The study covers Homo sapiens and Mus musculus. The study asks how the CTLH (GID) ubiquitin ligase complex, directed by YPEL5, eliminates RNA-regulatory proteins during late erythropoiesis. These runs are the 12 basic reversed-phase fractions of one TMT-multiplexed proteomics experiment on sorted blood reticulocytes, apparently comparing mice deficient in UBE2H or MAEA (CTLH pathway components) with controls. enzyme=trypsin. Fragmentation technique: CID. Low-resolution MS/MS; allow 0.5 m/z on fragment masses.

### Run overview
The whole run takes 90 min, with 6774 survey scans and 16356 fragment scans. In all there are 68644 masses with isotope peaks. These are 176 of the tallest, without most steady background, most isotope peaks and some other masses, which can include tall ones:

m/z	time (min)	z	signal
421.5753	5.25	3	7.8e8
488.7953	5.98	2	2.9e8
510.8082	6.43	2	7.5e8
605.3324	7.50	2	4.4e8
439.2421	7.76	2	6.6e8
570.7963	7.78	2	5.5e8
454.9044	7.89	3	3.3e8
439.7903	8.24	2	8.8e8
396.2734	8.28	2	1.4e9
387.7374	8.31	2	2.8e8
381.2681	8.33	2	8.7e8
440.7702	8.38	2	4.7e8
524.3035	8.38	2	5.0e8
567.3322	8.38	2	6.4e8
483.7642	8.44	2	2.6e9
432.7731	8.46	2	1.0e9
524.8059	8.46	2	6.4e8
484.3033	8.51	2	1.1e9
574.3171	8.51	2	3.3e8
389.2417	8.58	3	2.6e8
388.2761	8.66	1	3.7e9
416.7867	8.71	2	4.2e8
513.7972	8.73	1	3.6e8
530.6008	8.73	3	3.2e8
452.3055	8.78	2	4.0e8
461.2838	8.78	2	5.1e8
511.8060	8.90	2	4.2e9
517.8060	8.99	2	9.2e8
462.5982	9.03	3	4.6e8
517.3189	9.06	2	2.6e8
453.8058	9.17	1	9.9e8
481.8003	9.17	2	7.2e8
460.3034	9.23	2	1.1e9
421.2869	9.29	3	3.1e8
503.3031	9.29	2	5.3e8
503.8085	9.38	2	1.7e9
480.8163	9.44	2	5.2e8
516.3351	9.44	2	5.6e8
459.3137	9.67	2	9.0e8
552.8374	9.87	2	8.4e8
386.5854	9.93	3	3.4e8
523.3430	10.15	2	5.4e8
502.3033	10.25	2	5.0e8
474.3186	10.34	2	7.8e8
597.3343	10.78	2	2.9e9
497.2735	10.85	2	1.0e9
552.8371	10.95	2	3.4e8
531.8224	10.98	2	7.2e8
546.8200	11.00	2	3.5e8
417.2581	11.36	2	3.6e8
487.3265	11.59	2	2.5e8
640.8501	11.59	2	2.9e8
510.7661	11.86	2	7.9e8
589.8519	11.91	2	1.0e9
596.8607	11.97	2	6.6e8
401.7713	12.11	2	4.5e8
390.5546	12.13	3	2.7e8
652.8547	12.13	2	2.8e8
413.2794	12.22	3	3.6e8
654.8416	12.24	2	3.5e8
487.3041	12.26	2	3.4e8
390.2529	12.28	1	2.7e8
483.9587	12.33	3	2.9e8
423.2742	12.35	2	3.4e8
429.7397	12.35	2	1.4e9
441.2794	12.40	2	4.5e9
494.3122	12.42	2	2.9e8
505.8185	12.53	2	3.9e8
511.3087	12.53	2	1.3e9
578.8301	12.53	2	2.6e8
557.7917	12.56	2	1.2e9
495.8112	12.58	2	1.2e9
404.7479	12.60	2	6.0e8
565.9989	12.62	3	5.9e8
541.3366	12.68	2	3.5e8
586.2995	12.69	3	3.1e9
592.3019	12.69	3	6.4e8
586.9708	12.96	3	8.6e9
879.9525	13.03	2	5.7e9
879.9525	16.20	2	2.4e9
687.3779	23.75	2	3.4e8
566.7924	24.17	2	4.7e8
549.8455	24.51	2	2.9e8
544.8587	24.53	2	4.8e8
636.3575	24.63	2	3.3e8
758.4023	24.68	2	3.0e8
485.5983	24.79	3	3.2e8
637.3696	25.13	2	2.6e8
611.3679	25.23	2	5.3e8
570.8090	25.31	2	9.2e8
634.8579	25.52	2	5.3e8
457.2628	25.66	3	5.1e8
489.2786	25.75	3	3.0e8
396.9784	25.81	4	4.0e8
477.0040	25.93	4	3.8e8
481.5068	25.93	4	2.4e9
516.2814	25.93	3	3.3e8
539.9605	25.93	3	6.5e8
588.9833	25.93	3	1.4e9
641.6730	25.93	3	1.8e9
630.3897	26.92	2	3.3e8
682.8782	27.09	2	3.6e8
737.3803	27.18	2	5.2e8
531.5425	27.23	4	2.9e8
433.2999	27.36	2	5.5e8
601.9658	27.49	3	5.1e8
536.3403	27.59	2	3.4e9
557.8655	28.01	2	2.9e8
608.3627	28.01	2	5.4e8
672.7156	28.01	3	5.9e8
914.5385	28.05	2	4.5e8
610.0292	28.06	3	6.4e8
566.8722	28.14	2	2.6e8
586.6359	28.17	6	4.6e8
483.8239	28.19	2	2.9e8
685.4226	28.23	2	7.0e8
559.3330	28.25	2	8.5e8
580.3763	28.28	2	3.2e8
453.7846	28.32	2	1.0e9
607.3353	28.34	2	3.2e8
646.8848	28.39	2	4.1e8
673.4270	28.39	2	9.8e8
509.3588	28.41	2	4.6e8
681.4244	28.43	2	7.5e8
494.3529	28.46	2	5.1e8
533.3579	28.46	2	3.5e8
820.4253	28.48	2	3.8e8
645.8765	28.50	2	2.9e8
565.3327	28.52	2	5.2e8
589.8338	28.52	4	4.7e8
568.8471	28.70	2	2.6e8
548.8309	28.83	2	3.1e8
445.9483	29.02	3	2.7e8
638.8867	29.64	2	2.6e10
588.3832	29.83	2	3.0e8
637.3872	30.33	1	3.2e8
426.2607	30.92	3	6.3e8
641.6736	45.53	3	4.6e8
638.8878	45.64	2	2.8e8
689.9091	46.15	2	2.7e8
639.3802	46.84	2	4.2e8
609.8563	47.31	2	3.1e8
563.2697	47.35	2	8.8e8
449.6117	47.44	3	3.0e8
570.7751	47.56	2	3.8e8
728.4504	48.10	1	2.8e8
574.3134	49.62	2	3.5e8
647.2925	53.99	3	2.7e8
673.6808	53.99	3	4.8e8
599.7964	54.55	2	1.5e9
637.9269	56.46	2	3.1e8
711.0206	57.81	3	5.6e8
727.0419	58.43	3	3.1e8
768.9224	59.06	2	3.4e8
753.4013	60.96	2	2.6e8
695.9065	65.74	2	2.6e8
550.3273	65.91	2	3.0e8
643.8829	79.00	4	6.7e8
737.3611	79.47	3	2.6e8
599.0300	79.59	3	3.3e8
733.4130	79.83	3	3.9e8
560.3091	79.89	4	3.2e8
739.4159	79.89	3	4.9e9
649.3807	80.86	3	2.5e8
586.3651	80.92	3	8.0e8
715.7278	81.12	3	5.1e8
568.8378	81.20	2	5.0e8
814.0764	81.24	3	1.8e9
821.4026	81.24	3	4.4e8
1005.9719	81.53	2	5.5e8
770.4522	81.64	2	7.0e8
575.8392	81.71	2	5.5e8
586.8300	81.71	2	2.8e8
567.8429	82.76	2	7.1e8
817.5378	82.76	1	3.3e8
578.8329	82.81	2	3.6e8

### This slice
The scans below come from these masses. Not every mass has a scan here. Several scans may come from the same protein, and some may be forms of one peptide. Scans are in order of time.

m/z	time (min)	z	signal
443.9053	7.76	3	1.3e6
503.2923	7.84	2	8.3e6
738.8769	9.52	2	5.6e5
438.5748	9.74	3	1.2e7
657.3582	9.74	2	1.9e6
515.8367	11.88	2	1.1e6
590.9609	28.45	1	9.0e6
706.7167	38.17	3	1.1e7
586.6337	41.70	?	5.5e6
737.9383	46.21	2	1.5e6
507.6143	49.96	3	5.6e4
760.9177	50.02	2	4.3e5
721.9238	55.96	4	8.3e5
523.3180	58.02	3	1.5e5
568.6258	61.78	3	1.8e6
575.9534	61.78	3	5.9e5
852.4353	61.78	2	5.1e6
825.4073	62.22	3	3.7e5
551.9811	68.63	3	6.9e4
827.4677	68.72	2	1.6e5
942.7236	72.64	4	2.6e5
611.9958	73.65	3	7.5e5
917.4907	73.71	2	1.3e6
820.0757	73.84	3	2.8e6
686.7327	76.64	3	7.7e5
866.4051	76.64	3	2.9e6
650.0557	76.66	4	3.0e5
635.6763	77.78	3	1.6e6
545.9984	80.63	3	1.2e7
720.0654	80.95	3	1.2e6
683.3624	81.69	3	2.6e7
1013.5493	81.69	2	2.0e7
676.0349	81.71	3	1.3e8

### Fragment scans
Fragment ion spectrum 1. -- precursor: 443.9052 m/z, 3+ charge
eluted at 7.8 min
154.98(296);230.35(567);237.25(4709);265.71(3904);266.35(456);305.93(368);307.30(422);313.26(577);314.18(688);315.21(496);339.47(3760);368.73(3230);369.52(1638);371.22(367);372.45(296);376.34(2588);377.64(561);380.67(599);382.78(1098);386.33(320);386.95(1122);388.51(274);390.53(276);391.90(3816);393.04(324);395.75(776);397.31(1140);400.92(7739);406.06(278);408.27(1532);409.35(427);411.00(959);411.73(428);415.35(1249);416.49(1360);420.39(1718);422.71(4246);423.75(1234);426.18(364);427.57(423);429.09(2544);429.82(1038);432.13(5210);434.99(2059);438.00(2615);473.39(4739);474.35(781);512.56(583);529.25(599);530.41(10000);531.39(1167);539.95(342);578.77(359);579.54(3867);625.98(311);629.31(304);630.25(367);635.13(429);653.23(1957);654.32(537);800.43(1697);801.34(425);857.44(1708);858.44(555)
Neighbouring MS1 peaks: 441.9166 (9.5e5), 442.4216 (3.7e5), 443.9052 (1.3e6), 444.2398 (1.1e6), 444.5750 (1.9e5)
Fragment matches: 376.34: y1; 473.39: y2; 237.25: y2++; 530.41: y3; 265.71: y3++; 339.47: y4++; 395.75: y5++; 579.54: y8++; 653.23: b6; 800.43: b7; 400.92: b7++; 857.44: b8; 429.09: b8++; 391.90: b7-H2O++; 386.95: y8+++ or y5-H2O++; 420.39: b8-H2O++ or y9+++; 438.00: prec-H2O+++; 474.35: y2 13C; 531.39: y3 13C; 654.32: b6 13C; 801.34: b7 13C; 858.44: b8 13C
Proposed sequence: ATTHEIM[Oxidation]GPK[TMT6plex] - 99%
From: Phosphatidylinositol-binding clathrin assembly protein (Picalm, Q7M6Y3)

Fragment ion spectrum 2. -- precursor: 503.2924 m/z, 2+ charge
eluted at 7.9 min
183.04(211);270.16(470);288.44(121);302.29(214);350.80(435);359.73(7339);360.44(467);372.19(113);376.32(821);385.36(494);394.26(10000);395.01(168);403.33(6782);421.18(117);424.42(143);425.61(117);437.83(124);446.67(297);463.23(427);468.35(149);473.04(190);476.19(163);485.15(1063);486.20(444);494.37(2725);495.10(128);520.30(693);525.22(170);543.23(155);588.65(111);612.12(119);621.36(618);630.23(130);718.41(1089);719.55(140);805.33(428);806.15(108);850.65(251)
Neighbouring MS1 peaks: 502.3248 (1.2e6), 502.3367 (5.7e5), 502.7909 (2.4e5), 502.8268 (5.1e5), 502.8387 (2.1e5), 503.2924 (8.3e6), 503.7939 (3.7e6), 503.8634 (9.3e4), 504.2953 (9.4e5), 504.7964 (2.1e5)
Fragment matches: 376.32: y1; 463.23: y2; 520.30: y3; 621.36: y4; 718.41: y5; 359.73: y5++; 805.33: y6; 403.33: y6++; 446.67: y7++; 385.36: b4; 486.20: b5; 543.23: b6; 302.29: y4-H2O++; 350.80: y5-H2O++; 394.26: y6-H2O++; 183.04: b2-H2O; 270.16: b3-H2O; 494.37: prec-H2O++; 719.55: y5 13C; 806.15: y6 13C
Proposed sequence: ISSPTGSK[TMT6plex] - 99%
From: Prohibitin-2 (Phb2, O35129)

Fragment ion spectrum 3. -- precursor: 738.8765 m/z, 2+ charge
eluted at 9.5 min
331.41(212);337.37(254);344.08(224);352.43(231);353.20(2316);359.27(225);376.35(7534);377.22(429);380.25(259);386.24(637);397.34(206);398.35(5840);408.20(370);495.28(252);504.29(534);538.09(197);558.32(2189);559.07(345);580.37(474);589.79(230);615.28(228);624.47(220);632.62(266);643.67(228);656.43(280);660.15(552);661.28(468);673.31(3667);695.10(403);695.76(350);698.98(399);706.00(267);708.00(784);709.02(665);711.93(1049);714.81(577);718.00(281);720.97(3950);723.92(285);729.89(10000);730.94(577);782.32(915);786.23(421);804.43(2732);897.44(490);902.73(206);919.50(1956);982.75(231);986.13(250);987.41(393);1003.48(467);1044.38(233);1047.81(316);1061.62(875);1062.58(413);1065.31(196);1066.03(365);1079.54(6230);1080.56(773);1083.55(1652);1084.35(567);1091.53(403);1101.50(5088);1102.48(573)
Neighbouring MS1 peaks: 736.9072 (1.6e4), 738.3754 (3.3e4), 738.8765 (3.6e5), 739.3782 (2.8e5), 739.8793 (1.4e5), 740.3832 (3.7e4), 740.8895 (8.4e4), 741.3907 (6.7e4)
Fragment matches: none made
Proposed sequence: unassigned

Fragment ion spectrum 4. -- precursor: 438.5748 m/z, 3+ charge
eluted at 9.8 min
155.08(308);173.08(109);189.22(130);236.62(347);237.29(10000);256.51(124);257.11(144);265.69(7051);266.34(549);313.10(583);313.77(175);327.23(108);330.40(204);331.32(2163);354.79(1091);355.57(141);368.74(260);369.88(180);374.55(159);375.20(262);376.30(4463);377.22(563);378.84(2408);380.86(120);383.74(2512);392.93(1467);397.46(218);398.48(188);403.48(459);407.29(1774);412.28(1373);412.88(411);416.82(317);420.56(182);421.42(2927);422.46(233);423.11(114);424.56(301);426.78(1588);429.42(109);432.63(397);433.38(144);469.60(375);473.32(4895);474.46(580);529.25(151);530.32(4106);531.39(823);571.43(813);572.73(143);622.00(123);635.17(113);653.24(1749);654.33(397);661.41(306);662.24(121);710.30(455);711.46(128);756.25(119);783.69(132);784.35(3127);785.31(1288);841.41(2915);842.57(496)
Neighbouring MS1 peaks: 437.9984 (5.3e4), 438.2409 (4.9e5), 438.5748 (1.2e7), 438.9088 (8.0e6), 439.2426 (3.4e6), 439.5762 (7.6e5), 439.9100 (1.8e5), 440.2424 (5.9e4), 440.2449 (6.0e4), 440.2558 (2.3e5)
Against scan 1, the neutral mass is about 15.99 Da lighter. The peaks in common include scan 1's b6, y1, y2, y2++, y3 and y3++. Moved by the same mass, divided by the ion's charge: scan 1's b7 to 784.35, b7++ to 392.93, b8 to 841.41, b8++ to 421.42, y4++ to 331.32.
Fragment matches: 376.30: y1; 473.32: y2; 237.29: y2++; 530.32: y3; 265.69: y3++; 661.41: y4; 331.32: y4++; 571.43: y8++; 653.24: b6; 784.35: b7; 392.93: b7++; 841.41: b8; 421.42: b8++; 155.08: b2-H2O; 383.74: b7-H2O++; 412.28: b8-H2O++; 377.22: y1 13C; 474.46: y2 13C; 531.39: y3 13C; 654.33: b6 13C; 662.24: y4 13C; 785.31: b7 13C; 842.57: b8 13C
Proposed sequence: ATTHEIMGPK[TMT6plex] - 99%
From: Phosphatidylinositol-binding clathrin assembly protein (Picalm, Q7M6Y3)

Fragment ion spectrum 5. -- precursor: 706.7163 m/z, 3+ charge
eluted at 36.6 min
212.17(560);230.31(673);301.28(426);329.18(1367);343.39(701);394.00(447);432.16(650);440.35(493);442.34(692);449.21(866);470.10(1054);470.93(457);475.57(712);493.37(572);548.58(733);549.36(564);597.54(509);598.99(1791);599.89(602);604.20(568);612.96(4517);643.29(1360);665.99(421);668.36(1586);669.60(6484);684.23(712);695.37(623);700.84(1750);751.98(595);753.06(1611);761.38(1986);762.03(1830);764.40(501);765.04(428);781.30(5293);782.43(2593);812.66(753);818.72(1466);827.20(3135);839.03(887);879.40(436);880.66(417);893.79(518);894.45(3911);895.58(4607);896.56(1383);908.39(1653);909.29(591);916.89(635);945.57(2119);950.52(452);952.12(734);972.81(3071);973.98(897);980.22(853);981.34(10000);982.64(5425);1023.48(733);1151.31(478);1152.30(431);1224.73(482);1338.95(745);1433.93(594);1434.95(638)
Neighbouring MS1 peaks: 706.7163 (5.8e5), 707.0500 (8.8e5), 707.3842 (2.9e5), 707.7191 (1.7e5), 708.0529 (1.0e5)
Fragment matches: 684.23: y5; 781.30: y6; 894.45: y7; 1023.48: y8; 839.03: y14++; 895.58: y15++; 329.18: b1; 442.34: b2; 343.39: b4++; 548.58: b8++; 1224.73: b9; 612.96: b9++; 669.60: b10++; 761.38: b12++; 827.20: b13++; 908.39: b14++; 972.81: b15++; 668.36: b4-NH3; 879.40: b6-NH3; 950.52: b7-NH3; 301.28: a1; 449.21: y3-NH3 or b6++; 700.84: prec-H2O+++
Proposed sequence: [TMT6plex]-VLSRPNAQELPSMYQR - 99%
From: Prohibitin-2 (Phb2, O35129)

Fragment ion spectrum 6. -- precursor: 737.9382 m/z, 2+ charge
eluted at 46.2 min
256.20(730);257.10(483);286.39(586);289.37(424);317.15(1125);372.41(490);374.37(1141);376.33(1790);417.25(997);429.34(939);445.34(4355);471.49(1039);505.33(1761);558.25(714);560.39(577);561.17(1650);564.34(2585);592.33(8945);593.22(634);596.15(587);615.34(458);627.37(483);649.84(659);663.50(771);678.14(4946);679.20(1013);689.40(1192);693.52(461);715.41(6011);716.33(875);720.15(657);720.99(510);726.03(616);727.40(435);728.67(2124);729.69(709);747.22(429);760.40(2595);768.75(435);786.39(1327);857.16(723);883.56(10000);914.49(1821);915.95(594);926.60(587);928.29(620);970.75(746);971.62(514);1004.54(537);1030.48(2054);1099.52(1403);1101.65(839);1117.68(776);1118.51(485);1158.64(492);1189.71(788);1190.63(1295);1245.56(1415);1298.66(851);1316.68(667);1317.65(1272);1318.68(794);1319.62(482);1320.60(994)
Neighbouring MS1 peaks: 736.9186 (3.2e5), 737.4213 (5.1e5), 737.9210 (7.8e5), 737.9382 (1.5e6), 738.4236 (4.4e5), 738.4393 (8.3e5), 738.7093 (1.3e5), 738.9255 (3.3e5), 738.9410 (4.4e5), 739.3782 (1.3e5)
Fragment matches: 376.33: y1; 505.33: y2; 715.41: y4; 786.39: y5; 883.56: y6; 1030.48: y7; 1101.65: y8; 1158.64: y9; 317.15: b1; 374.37: b2; 445.34: b3; 592.33: b4; 689.40: b5; 760.40: b6; 1099.52: b9; 417.25: a3; 564.34: a4; 593.22: b4 13C; 716.33: y4 13C
Proposed sequence: [TMT6plex]-SGAFPAPIEK[TMT6plex] - 99%

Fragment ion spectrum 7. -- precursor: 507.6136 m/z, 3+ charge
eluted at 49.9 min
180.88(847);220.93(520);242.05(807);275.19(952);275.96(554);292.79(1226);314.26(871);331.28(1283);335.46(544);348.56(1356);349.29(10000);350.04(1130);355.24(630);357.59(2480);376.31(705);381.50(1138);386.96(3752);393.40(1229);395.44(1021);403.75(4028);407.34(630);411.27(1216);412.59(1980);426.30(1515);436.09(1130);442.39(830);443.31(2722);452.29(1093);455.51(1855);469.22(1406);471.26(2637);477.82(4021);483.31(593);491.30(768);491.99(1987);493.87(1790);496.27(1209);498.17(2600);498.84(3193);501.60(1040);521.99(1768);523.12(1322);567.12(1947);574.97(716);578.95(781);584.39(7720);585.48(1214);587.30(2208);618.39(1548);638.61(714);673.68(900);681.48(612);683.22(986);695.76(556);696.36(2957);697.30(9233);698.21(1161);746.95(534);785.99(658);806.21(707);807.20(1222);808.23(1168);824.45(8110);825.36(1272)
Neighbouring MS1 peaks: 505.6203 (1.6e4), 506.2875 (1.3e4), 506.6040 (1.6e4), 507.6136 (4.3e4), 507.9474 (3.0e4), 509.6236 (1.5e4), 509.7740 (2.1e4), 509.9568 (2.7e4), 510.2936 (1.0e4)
Fragment matches: 452.29: y3; 567.12: y4; 696.36: y5; 348.56: y5++; 824.45: y6; 412.59: y6++; 471.26: b2; 584.39: b3; 697.30: b4; 477.82: b6++; 443.31: a2; 585.48: b3 13C; 698.21: b4 13C; 825.36: y6 13C
Proposed sequence: [TMT6plex]-LQLLQEDYNR - 99%
From: Rho guanine nucleotide exchange factor 12 (Arhgef12, Q8R4H2)

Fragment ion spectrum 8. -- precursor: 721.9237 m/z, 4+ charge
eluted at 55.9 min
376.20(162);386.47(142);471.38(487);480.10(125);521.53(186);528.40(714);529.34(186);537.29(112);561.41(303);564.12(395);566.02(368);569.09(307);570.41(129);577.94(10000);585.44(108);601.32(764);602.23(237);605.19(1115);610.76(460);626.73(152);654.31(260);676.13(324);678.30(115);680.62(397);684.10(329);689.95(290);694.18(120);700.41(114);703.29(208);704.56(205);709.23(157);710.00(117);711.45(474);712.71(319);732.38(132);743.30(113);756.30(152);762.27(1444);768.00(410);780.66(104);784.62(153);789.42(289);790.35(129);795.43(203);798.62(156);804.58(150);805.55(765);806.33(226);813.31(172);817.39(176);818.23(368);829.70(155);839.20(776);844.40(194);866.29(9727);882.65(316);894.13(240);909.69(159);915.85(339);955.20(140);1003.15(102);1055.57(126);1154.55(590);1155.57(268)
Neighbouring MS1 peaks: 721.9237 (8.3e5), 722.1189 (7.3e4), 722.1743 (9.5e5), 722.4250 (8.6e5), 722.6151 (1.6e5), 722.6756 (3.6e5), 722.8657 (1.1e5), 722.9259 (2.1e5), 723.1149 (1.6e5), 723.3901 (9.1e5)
Fragment matches: 601.32: y3; 561.41: y5++; 711.45: y8++; 768.00: y9++; 866.29: y11++; 471.38: b2; 528.40: b8++; 1154.55: b9; 676.13: b11++; 789.42: b13++; 839.20: b14++; 882.65: b15++; 762.27: b17+++; 795.43: b5-NH3; 577.94: b9++ or y11+++; 605.19: y6++ or y12-NH3+++; 602.23: y3 13C; 1155.57: b9 13C
Proposed sequence: LK[TMT6plex]PDEGGEVPVLNVSYK[TMT6plex]PQK[TMT6plex] - 99%
From: ATP-binding cassette sub-family E member 1 (Abce1, P61222)

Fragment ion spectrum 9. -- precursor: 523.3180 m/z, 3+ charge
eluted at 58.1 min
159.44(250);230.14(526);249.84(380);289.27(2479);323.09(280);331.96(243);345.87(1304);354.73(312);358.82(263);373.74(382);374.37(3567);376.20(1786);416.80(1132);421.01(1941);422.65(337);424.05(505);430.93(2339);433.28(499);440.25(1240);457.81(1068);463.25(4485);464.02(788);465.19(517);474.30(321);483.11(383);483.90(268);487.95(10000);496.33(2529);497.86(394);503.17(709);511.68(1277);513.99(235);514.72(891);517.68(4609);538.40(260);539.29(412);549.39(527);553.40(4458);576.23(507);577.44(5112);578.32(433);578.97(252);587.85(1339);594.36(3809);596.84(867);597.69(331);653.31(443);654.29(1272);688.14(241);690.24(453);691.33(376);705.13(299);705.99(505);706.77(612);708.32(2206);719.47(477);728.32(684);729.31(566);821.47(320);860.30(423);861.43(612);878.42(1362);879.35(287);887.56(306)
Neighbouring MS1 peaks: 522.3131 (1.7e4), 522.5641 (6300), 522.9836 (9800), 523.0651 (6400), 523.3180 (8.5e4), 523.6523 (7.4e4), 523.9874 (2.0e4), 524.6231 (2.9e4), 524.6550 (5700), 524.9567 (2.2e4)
Fragment matches: 376.20: y1; 463.25: y2; 594.36: y3; 708.32: y4; 821.47: y5; 878.42: y6; 496.33: y7++; 440.25: b2; 577.44: b3; 289.27: b3++; 345.87: b4++; 374.37: b5++; 430.93: b6++; 487.95: b7++; 553.40: b8++; 596.84: b9++; 861.43: y6-NH3; 587.85: b9-H2O++; 549.39: a3; 578.32: b3 13C; 879.35: y6 13C
Proposed sequence: [TMT6plex]-PLHIGLNMSK[TMT6plex] - 99%
From: Glomulin (Glmn, Q8BZM1)

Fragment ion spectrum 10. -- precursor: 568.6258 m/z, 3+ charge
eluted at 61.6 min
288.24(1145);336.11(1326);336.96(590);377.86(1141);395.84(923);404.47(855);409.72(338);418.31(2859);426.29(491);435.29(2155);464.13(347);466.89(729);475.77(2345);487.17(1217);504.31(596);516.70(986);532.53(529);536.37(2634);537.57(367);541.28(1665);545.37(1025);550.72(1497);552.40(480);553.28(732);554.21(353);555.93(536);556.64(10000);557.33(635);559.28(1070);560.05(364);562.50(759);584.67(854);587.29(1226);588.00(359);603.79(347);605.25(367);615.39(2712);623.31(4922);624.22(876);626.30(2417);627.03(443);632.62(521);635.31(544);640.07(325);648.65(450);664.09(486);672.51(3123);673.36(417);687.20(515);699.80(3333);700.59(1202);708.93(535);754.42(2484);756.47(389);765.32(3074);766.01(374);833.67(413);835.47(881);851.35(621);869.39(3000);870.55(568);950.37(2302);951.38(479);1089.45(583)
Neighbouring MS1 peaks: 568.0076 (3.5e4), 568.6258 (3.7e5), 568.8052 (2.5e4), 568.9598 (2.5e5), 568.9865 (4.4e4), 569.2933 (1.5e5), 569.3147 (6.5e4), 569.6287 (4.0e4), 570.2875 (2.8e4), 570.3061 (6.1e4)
Fragment matches: 288.24: y2; 435.29: y3; 536.37: y4; 623.31: y5; 754.42: y6; 377.86: y6++; 869.39: y7; 516.70: y8++; 1089.45: y9; 545.37: y9++; 615.39: b4; 672.51: b5; 835.47: b6; 950.37: b7; 475.77: b7++; 541.28: b8++; 584.67: b9++; 635.31: b10++; 708.93: b11++; 765.32: b12++; 626.30: b10-H2O++; 699.80: b11-H2O++; 756.47: b12-H2O++; 418.31: b6++ or y3-NH3; 624.22: y5 13C; 673.36: b5 13C; 870.55: y7 13C; 951.38: b7 13C
Proposed sequence: [TMT6plex]-SGLQGYDMSTFIR - 99%
From: Phosphatidylinositol-binding clathrin assembly protein (Picalm, Q7M6Y3)

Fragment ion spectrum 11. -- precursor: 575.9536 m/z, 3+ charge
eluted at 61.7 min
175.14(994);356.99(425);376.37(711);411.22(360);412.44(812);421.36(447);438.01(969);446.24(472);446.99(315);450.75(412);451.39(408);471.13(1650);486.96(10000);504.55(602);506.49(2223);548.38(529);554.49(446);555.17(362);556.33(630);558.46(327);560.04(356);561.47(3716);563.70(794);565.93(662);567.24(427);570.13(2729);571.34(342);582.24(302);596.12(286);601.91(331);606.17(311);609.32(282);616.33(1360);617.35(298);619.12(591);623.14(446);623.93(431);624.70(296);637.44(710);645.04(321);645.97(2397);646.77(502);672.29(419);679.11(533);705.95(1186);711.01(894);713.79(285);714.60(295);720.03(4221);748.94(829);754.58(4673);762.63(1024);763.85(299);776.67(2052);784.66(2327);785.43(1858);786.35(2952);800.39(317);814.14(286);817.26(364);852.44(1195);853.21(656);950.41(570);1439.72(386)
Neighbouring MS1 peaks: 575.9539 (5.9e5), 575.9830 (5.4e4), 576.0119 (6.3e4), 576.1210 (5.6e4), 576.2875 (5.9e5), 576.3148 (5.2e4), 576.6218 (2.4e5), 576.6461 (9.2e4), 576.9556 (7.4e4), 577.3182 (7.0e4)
Fragment matches: none made
Proposed sequence: not identified

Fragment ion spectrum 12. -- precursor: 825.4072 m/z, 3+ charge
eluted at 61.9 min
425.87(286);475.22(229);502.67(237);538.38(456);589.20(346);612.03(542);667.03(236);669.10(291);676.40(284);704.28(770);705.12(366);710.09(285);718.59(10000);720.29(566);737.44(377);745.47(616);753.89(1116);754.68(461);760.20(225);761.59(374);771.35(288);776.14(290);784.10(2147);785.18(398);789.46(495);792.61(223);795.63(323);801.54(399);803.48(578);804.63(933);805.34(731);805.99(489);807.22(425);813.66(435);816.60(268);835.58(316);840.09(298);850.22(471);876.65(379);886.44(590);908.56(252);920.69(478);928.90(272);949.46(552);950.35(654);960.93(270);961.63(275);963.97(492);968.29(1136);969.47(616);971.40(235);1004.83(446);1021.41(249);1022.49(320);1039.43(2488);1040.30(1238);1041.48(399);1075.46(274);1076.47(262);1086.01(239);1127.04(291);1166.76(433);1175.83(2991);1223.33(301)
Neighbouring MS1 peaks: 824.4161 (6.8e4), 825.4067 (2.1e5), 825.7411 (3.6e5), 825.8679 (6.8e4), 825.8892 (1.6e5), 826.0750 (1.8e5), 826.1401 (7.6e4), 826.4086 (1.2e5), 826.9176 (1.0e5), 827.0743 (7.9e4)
Fragment matches: 589.20: y5; 704.28: y6; 805.34: y7; 968.29: y8; 1039.43: y9; 949.46: y18++; 676.40: b4; 789.46: b5; 718.59: b12++; 753.89: b13++; 1086.01: b19++; 950.35: y8-H2O; 1021.41: y9-H2O; 705.12: y6 13C; 969.47: y8 13C; 1040.30: y9 13C
Proposed sequence: [TMT6plex]-PSYVLSGAAM[Oxidation]NVAYTDGDLER - 99%
From: Multifunctional protein CAD (Cad, B2RQC6)

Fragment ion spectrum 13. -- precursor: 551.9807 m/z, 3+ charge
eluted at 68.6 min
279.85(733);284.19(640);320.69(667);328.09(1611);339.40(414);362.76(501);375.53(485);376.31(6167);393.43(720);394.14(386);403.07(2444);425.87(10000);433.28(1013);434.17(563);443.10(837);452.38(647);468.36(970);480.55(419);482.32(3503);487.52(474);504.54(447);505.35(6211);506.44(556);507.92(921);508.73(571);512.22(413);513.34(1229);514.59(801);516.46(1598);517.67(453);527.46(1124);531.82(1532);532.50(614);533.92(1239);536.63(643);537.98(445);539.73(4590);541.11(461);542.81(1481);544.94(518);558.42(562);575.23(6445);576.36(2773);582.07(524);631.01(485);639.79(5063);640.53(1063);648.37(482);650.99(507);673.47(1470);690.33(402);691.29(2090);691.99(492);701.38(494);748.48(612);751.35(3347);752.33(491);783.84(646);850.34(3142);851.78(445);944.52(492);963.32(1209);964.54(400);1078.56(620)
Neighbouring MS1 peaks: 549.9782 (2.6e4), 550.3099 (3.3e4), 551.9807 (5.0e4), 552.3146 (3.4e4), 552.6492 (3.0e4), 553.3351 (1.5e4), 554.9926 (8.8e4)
Fragment matches: 376.31: y1; 505.35: y2; 691.29: y4; 403.07: y5++; 452.38: y6++; 751.35: b4; 850.34: b5; 425.87: b5++; 963.32: b6; 482.32: b6++; 1078.56: b7; 539.73: b7++; 575.23: b8++; 639.79: b9++; 673.47: y4-H2O; 506.44: y2 13C; 752.33: b4 13C
Proposed sequence: [TMT6plex]-C[Carbamidomethyl]TFIVLDAEK[TMT6plex] - 99%
From: Alpha/beta-tubulin-N-acetyltransferase 9 (Nat9, Q3UG98)

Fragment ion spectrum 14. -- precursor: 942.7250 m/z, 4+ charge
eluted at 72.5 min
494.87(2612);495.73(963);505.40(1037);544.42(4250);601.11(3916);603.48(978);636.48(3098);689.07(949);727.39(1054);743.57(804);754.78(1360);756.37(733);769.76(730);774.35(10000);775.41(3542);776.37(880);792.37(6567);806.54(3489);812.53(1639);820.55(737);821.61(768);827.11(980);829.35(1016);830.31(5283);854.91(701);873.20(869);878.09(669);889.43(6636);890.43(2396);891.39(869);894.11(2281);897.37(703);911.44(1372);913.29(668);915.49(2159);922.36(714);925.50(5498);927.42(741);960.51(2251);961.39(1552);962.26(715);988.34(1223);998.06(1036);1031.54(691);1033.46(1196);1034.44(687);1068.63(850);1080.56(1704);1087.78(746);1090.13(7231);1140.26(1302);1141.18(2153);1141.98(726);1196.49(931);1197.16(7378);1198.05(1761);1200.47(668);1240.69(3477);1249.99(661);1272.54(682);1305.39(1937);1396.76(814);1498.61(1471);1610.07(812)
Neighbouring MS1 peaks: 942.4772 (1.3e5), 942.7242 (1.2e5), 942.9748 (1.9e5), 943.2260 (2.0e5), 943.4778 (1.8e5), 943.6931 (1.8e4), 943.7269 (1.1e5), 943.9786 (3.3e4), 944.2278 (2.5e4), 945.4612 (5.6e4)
Fragment matches: 505.40: y4; 774.35: y7; 889.43: y8; 960.51: y9; 689.07: y13++; 494.87: b9++; 1087.78: b10; 544.42: b10++; 601.11: b11++; 636.48: b12++; 806.54: b15++; 854.91: b16++; 911.44: b17++; 1033.46: b20++; 1140.26: b22++; 1196.49: b23++; 756.37: y7-H2O; 1272.54: y12-NH3; 727.39: b6-H2O; 1080.56: b21-H2O++; 775.41: y7 13C; 890.43: y8 13C; 961.39: y9 13C
Proposed sequence: [TMT6plex]-ATGSAQDGAVIAPSRPLGDALTLSEAEADPGDGLC[Carbamidomethyl]R - 90%
From: Rho guanine nucleotide exchange factor 12 (Arhgef12, Q8R4H2)

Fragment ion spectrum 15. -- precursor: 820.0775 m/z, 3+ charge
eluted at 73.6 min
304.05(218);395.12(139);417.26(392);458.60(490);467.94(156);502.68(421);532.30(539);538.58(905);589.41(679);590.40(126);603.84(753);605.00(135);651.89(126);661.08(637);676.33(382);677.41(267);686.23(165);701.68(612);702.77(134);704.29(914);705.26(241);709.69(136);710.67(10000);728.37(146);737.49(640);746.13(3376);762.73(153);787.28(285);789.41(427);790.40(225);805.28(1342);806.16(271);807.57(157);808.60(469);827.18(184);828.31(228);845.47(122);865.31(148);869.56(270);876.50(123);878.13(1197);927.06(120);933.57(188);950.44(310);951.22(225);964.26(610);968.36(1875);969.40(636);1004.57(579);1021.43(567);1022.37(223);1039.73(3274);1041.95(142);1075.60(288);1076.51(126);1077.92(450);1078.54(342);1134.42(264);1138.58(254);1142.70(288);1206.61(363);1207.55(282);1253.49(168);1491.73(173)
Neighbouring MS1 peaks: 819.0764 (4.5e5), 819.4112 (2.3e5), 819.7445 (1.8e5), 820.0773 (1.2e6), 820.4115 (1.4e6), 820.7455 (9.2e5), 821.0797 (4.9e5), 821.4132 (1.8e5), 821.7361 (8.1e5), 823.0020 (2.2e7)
Against scan 12, this peptide measures about 15.99 Da lighter. Recurring here: that scan's b4, b5, y5, y6, y7 and y8. Shifted by that mass, divided by the ion's charge: scan 12's b12++ to 710.67, b13++ to 746.13, b19++ to 1077.92.
Fragment matches: 304.05: y2; 417.26: y3; 532.30: y4; 589.41: y5; 704.29: y6; 805.28: y7; 968.36: y8; 1138.58: y10; 676.33: b4; 789.41: b5; 876.50: b6; 1004.57: b8; 1075.60: b9; 538.58: b9++; 1206.61: b10; 603.84: b10++; 661.08: b11++; 710.67: b12++; 746.13: b13++; 878.13: b15++; 1077.92: b19++; 1142.70: b20++; 787.28: y7-H2O; 950.44: y8-H2O; 590.40: y5 13C; 705.26: y6 13C; 790.40: b5 13C; 806.16: y7 13C; 969.40: y8 13C; 1076.51: b9 13C; 1207.55: b10 13C
Proposed sequence: [TMT6plex]-PSYVLSGAAMNVAYTDGDLER - 99%
From: Multifunctional protein CAD (Cad, B2RQC6)

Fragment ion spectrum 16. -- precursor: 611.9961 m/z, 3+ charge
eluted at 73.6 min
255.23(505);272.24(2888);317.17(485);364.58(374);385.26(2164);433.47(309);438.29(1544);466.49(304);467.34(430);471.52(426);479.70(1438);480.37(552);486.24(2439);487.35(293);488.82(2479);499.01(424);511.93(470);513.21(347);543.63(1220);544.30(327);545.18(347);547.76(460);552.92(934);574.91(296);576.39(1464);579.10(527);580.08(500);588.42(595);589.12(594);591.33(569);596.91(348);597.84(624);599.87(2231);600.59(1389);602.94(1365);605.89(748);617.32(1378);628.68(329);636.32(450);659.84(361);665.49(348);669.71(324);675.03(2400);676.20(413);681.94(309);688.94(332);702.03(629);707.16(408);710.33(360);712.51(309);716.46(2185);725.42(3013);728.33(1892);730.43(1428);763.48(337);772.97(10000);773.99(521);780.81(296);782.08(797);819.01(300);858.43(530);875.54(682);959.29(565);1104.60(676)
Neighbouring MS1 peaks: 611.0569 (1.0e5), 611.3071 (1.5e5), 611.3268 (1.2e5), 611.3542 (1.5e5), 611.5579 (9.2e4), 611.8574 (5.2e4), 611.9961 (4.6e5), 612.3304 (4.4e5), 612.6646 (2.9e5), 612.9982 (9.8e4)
Fragment matches: 272.24: y2; 385.26: y3; 486.24: y4; 617.32: y5; 730.43: y6; 317.17: b1; 728.33: b5; 875.54: b6; 438.29: b6++; 488.82: b7++; 1104.60: b8; 552.92: b8++; 675.03: b10++; 725.42: b11++; 782.08: b12++; 712.51: y6-H2O; 710.33: b5-H2O; 716.46: b11-H2O++; 772.97: b12-H2O++; 600.59: b9-H2O++ or b4; 487.35: y4 13C
Proposed sequence: [TMT6plex]-SPEGQFTQLMTLPR - 99%
From: Phosphatidate cytidylyltransferase, mitochondrial (Tamm41, Q3TUH1)

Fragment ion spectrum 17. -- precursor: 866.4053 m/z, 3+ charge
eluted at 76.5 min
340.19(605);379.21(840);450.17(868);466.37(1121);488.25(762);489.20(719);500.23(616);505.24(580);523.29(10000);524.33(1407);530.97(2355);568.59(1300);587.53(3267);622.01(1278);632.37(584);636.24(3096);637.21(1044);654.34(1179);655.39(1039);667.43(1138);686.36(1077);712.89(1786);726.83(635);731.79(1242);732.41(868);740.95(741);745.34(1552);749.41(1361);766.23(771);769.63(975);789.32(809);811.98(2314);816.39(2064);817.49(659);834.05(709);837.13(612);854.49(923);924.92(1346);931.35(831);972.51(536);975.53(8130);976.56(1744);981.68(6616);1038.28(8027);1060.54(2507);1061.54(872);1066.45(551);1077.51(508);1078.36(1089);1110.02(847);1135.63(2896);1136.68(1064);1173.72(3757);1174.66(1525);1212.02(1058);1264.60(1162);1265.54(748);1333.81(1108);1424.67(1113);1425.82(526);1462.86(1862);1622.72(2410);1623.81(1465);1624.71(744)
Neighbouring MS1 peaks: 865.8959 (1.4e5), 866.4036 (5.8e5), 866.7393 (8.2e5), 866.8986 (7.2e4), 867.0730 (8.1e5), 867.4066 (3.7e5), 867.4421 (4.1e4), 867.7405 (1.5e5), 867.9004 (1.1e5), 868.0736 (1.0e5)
Fragment matches: 379.21: y3; 466.37: y4; 523.29: y5; 636.24: y6; 749.41: y7; 975.53: y9; 488.25: y9++; 1135.63: y10; 568.59: y10++; 1264.60: y11; 1424.67: y12; 712.89: y12++; 769.63: y13++; 834.05: y14++; 632.37: b3; 745.34: b4; 816.39: b5; 931.35: b6; 1060.54: b7; 530.97: b7++; 1173.72: b8; 587.53: b8++; 1333.81: b9; 667.43: b9++; 1462.86: b10; 731.79: b10++; 1622.72: b11; 811.98: b11++; 924.92: b13++; 981.68: b14++; 1038.28: b15++; 1066.45: b16++; 1110.02: b17++; 1212.02: b19++; 505.24: y5-H2O; 972.51: b14-H2O++; 524.33: y5 13C; 637.21: y6 13C; 817.49: b5 13C; 976.56: y9 13C; 1061.54: b7 13C; 1136.68: y10 13C; 1174.66: b8 13C; 1265.54: y11 13C; 1425.82: y12 13C; 1623.81: b11 13C
Proposed sequence: [TMT6plex]-C[Carbamidomethyl]NQIADELC[Carbamidomethyl]EC[Carbamidomethyl]PELLGSGFR - 99%
From: Glutamate--cysteine ligase catalytic subunit (Gclc, P97494)

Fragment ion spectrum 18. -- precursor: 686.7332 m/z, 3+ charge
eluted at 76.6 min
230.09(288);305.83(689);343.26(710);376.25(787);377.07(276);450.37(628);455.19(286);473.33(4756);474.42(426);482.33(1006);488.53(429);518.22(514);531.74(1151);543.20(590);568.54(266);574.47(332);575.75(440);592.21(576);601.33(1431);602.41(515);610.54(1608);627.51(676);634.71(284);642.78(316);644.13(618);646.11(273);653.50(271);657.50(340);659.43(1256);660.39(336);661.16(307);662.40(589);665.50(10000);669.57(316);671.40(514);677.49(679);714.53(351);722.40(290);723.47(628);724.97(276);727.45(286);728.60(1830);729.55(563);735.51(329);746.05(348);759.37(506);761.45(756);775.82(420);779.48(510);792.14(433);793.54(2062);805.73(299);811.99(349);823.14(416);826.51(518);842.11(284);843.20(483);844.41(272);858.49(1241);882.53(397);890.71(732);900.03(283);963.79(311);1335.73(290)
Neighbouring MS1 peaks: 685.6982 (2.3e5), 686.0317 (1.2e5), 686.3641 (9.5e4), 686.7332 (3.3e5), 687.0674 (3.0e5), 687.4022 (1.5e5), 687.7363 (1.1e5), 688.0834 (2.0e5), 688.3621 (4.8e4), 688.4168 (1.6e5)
Fragment matches: 376.25: y1; 473.33: y2; 723.47: y4; 858.49: y14++; 343.26: b1; 759.37: b5; 482.33: b7++; 531.74: b8++; 1335.73: b11; 724.97: b12++; 793.54: b13++; 842.11: b14++; 659.43: b11-H2O++; 610.54: y3 or b10-NH3++; 377.07: y1 13C; 474.42: y2 13C
Proposed sequence: [TMT6plex]-LPFTAM[Oxidation]GVSSVIHPK[TMT6plex] - 99%
From: Oxygen-dependent coproporphyrinogen-III oxidase, mitochondrial (Cpox, P36552)

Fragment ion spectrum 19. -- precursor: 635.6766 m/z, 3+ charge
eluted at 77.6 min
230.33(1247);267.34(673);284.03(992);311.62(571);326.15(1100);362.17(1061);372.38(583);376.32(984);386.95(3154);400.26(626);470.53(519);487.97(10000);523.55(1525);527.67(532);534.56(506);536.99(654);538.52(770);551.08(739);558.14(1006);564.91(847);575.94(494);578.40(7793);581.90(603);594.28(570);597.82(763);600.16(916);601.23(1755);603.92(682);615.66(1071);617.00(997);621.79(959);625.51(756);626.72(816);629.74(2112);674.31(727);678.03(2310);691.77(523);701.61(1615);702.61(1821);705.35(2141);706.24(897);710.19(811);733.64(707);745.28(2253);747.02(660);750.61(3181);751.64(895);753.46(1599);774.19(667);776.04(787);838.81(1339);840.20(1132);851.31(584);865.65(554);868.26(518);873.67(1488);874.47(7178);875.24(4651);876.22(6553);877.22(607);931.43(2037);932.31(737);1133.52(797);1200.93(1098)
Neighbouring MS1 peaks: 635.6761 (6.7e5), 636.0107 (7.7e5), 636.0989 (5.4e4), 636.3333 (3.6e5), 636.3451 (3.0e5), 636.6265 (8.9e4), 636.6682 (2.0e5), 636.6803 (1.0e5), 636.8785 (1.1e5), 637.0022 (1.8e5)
Fragment matches: 376.32: y1; 523.55: y2; 750.61: y4; 487.97: y6++; 1200.93: y8; 601.23: y8++; 674.31: y9++; 710.19: y10++; 753.46: y11++; 400.26: b2; 705.35: b5; 931.43: b7; 578.40: b9++; 733.64: y4-NH3; 372.38: a2; 629.74: prec-H2O+++; 706.24: b5 13C; 751.64: y4 13C; 932.31: b7 13C
Proposed sequence: [TMT6plex]-GISAFPESDNLFK[TMT6plex] and a sodium ion in place of a proton (+21.982 Da), position not fixed by the fragments - 90%
From: Ubiquitin-conjugating enzyme E2 C (Ube2c, Q9D1C1)

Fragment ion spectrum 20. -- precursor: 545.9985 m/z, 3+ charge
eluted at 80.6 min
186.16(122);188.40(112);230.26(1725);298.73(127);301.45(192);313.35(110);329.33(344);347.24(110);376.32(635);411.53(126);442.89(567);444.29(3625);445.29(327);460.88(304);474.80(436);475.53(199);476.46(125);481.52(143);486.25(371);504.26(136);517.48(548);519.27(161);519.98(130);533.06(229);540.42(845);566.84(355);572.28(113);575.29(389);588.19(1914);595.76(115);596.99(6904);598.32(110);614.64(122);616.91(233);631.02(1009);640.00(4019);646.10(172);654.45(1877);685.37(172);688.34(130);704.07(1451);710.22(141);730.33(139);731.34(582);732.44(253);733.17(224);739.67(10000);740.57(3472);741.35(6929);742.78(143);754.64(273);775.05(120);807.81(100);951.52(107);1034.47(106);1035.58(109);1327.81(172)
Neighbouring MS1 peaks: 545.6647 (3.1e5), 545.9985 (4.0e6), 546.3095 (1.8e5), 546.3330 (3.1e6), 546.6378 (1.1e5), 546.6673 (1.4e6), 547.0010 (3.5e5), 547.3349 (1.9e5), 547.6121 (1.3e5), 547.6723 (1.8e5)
Fragment matches: none made
Proposed sequence: no peptide assigned

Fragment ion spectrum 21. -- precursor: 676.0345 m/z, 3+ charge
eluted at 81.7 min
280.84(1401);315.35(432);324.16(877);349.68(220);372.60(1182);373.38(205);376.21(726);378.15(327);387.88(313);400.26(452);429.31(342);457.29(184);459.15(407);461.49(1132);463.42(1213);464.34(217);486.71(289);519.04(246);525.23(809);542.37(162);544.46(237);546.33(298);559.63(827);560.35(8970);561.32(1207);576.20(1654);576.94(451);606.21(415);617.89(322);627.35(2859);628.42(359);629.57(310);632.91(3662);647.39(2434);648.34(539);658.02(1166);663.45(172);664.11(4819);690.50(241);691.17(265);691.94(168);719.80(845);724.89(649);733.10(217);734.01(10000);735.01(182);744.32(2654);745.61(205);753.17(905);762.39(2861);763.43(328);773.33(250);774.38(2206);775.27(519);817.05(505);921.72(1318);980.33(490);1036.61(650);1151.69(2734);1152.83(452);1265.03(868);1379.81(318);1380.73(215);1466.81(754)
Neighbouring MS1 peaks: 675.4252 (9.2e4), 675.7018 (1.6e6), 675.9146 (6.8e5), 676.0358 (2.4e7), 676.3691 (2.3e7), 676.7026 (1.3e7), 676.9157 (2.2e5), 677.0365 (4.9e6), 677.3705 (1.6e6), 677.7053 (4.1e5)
Fragment matches: 376.21: y1; 463.42: y2; 560.35: y3; 280.84: y3++; 647.39: y4; 324.16: y4++; 762.39: y5; 400.26: b2; 457.29: b3; 627.35: b5; 774.38: b6; 921.72: b7; 461.49: b7++; 1036.61: b8; 519.04: b8++; 1151.69: b9; 576.20: b9++; 632.91: b10++; 1379.81: b11; 690.50: b11++; 1466.81: b12; 734.01: b12++; 744.32: y5-H2O; 544.46: y8-H2O++; 617.89: y9-H2O++; 724.89: b12-H2O++; 817.05: b14-H2O++; 429.31: a3; 464.34: y2 13C; 561.32: y3 13C; 628.42: b5 13C; 648.34: y4 13C; 763.43: y5 13C; 775.27: b6 13C; 1152.83: b9 13C; 1380.73: b11 13C
Proposed sequence: [TMT6plex]-GIGGIFFDDLDSPSK[TMT6plex] - 99%
From: Oxygen-dependent coproporphyrinogen-III oxidase, mitochondrial (Cpox, P36552)

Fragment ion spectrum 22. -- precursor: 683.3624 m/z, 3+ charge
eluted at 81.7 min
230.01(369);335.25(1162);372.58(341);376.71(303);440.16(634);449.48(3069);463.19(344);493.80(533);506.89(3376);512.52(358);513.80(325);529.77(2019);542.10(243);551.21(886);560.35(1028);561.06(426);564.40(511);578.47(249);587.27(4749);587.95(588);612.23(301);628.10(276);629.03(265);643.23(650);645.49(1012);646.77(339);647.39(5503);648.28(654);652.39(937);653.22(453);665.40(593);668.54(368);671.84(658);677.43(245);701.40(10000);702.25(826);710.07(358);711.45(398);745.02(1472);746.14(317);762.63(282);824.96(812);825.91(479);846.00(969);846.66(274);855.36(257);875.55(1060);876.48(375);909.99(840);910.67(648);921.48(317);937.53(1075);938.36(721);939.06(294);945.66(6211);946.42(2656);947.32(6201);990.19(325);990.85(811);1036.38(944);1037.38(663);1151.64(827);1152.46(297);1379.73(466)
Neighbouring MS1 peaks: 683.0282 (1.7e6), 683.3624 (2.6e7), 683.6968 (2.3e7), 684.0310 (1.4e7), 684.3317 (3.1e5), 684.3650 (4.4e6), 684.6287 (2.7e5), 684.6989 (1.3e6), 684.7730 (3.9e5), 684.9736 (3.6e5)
Fragment matches: none made
Proposed sequence: unidentified

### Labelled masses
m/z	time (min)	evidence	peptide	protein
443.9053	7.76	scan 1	ATTHEIM[Oxidation]GPK[TMT6plex]	Picalm
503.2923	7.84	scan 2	ISSPTGSK[TMT6plex]	Phb2
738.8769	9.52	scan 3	unlabelled	-
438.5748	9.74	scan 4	ATTHEIMGPK[TMT6plex]	Picalm
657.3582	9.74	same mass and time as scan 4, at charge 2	ATTHEIMGPK[TMT6plex]	Picalm
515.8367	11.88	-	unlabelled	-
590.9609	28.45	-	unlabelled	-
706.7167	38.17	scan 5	[TMT6plex]-VLSRPNAQELPSMYQR	Phb2
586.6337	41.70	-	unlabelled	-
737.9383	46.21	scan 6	[TMT6plex]-SGAFPAPIEK[TMT6plex]	-
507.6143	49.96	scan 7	[TMT6plex]-LQLLQEDYNR	Arhgef12
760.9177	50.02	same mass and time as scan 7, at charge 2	[TMT6plex]-LQLLQEDYNR	Arhgef12
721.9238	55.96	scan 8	LK[TMT6plex]PDEGGEVPVLNVSYK[TMT6plex]PQK[TMT6plex]	Abce1
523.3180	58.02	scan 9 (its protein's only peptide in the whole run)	[TMT6plex]-PLHIGLNMSK[TMT6plex]	Glmn (rests on one peptide)
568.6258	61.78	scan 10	[TMT6plex]-SGLQGYDMSTFIR	Picalm
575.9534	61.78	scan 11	unlabelled	-
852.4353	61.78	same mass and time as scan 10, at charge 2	[TMT6plex]-SGLQGYDMSTFIR	Picalm
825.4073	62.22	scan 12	[TMT6plex]-PSYVLSGAAM[Oxidation]NVAYTDGDLER	Cad
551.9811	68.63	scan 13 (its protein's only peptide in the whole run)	[TMT6plex]-C[Carbamidomethyl]TFIVLDAEK[TMT6plex]	Nat9 (rests on one peptide)
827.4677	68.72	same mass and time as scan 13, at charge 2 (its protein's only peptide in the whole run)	[TMT6plex]-C[Carbamidomethyl]TFIVLDAEK[TMT6plex]	Nat9 (rests on one peptide)
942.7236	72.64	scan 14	[TMT6plex]-ATGSAQDGAVIAPSRPLGDALTLSEAEADPGDGLC[Carbamidomethyl]R	Arhgef12
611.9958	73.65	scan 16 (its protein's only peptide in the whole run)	[TMT6plex]-SPEGQFTQLMTLPR	Tamm41 (rests on one peptide)
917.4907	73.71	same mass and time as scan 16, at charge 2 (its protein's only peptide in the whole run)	[TMT6plex]-SPEGQFTQLMTLPR	Tamm41 (rests on one peptide)
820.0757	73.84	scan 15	[TMT6plex]-PSYVLSGAAMNVAYTDGDLER	Cad
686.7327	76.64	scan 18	[TMT6plex]-LPFTAM[Oxidation]GVSSVIHPK[TMT6plex]	Cpox
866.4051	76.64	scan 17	[TMT6plex]-C[Carbamidomethyl]NQIADELC[Carbamidomethyl]EC[Carbamidomethyl]PELLGSGFR	Gclc
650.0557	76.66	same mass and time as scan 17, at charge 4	[TMT6plex]-C[Carbamidomethyl]NQIADELC[Carbamidomethyl]EC[Carbamidomethyl]PELLGSGFR	Gclc
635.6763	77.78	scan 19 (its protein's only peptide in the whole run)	[TMT6plex]-GISAFPESDNLFK[TMT6plex] with a sodium ion in place of a proton (+21.982 Da); the site is not settled	Ube2c (rests on one peptide)
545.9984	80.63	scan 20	unlabelled	-
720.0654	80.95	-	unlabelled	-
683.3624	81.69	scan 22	unlabelled	-
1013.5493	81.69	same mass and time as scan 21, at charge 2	[TMT6plex]-GIGGIFFDDLDSPSK[TMT6plex]	Cpox
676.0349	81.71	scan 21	[TMT6plex]-GIGGIFFDDLDSPSK[TMT6plex]	Cpox

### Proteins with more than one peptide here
- Scans 1, 4 and 10: 2 peptides of Phosphatidylinositol-binding clathrin assembly protein (Picalm, Q7M6Y3). These scans cover residues 29-38 and 113-125 of its 660 residues.
- Scans 2 and 5: 2 peptides of Prohibitin-2 (Phb2, O35129). These scans cover residues 90-97 and 108-123 of its 299 residues.
- Scans 7 and 14: 2 peptides of Rho guanine nucleotide exchange factor 12 (Arhgef12, Q8R4H2). These scans cover residues 220-229 and 256-291 of its 1543 residues.
- Scans 18 and 21: 2 peptides of Oxygen-dependent coproporphyrinogen-III oxidase, mitochondrial (Cpox, P36552). These scans cover residues 225-239 and 322-336 of its 443 residues.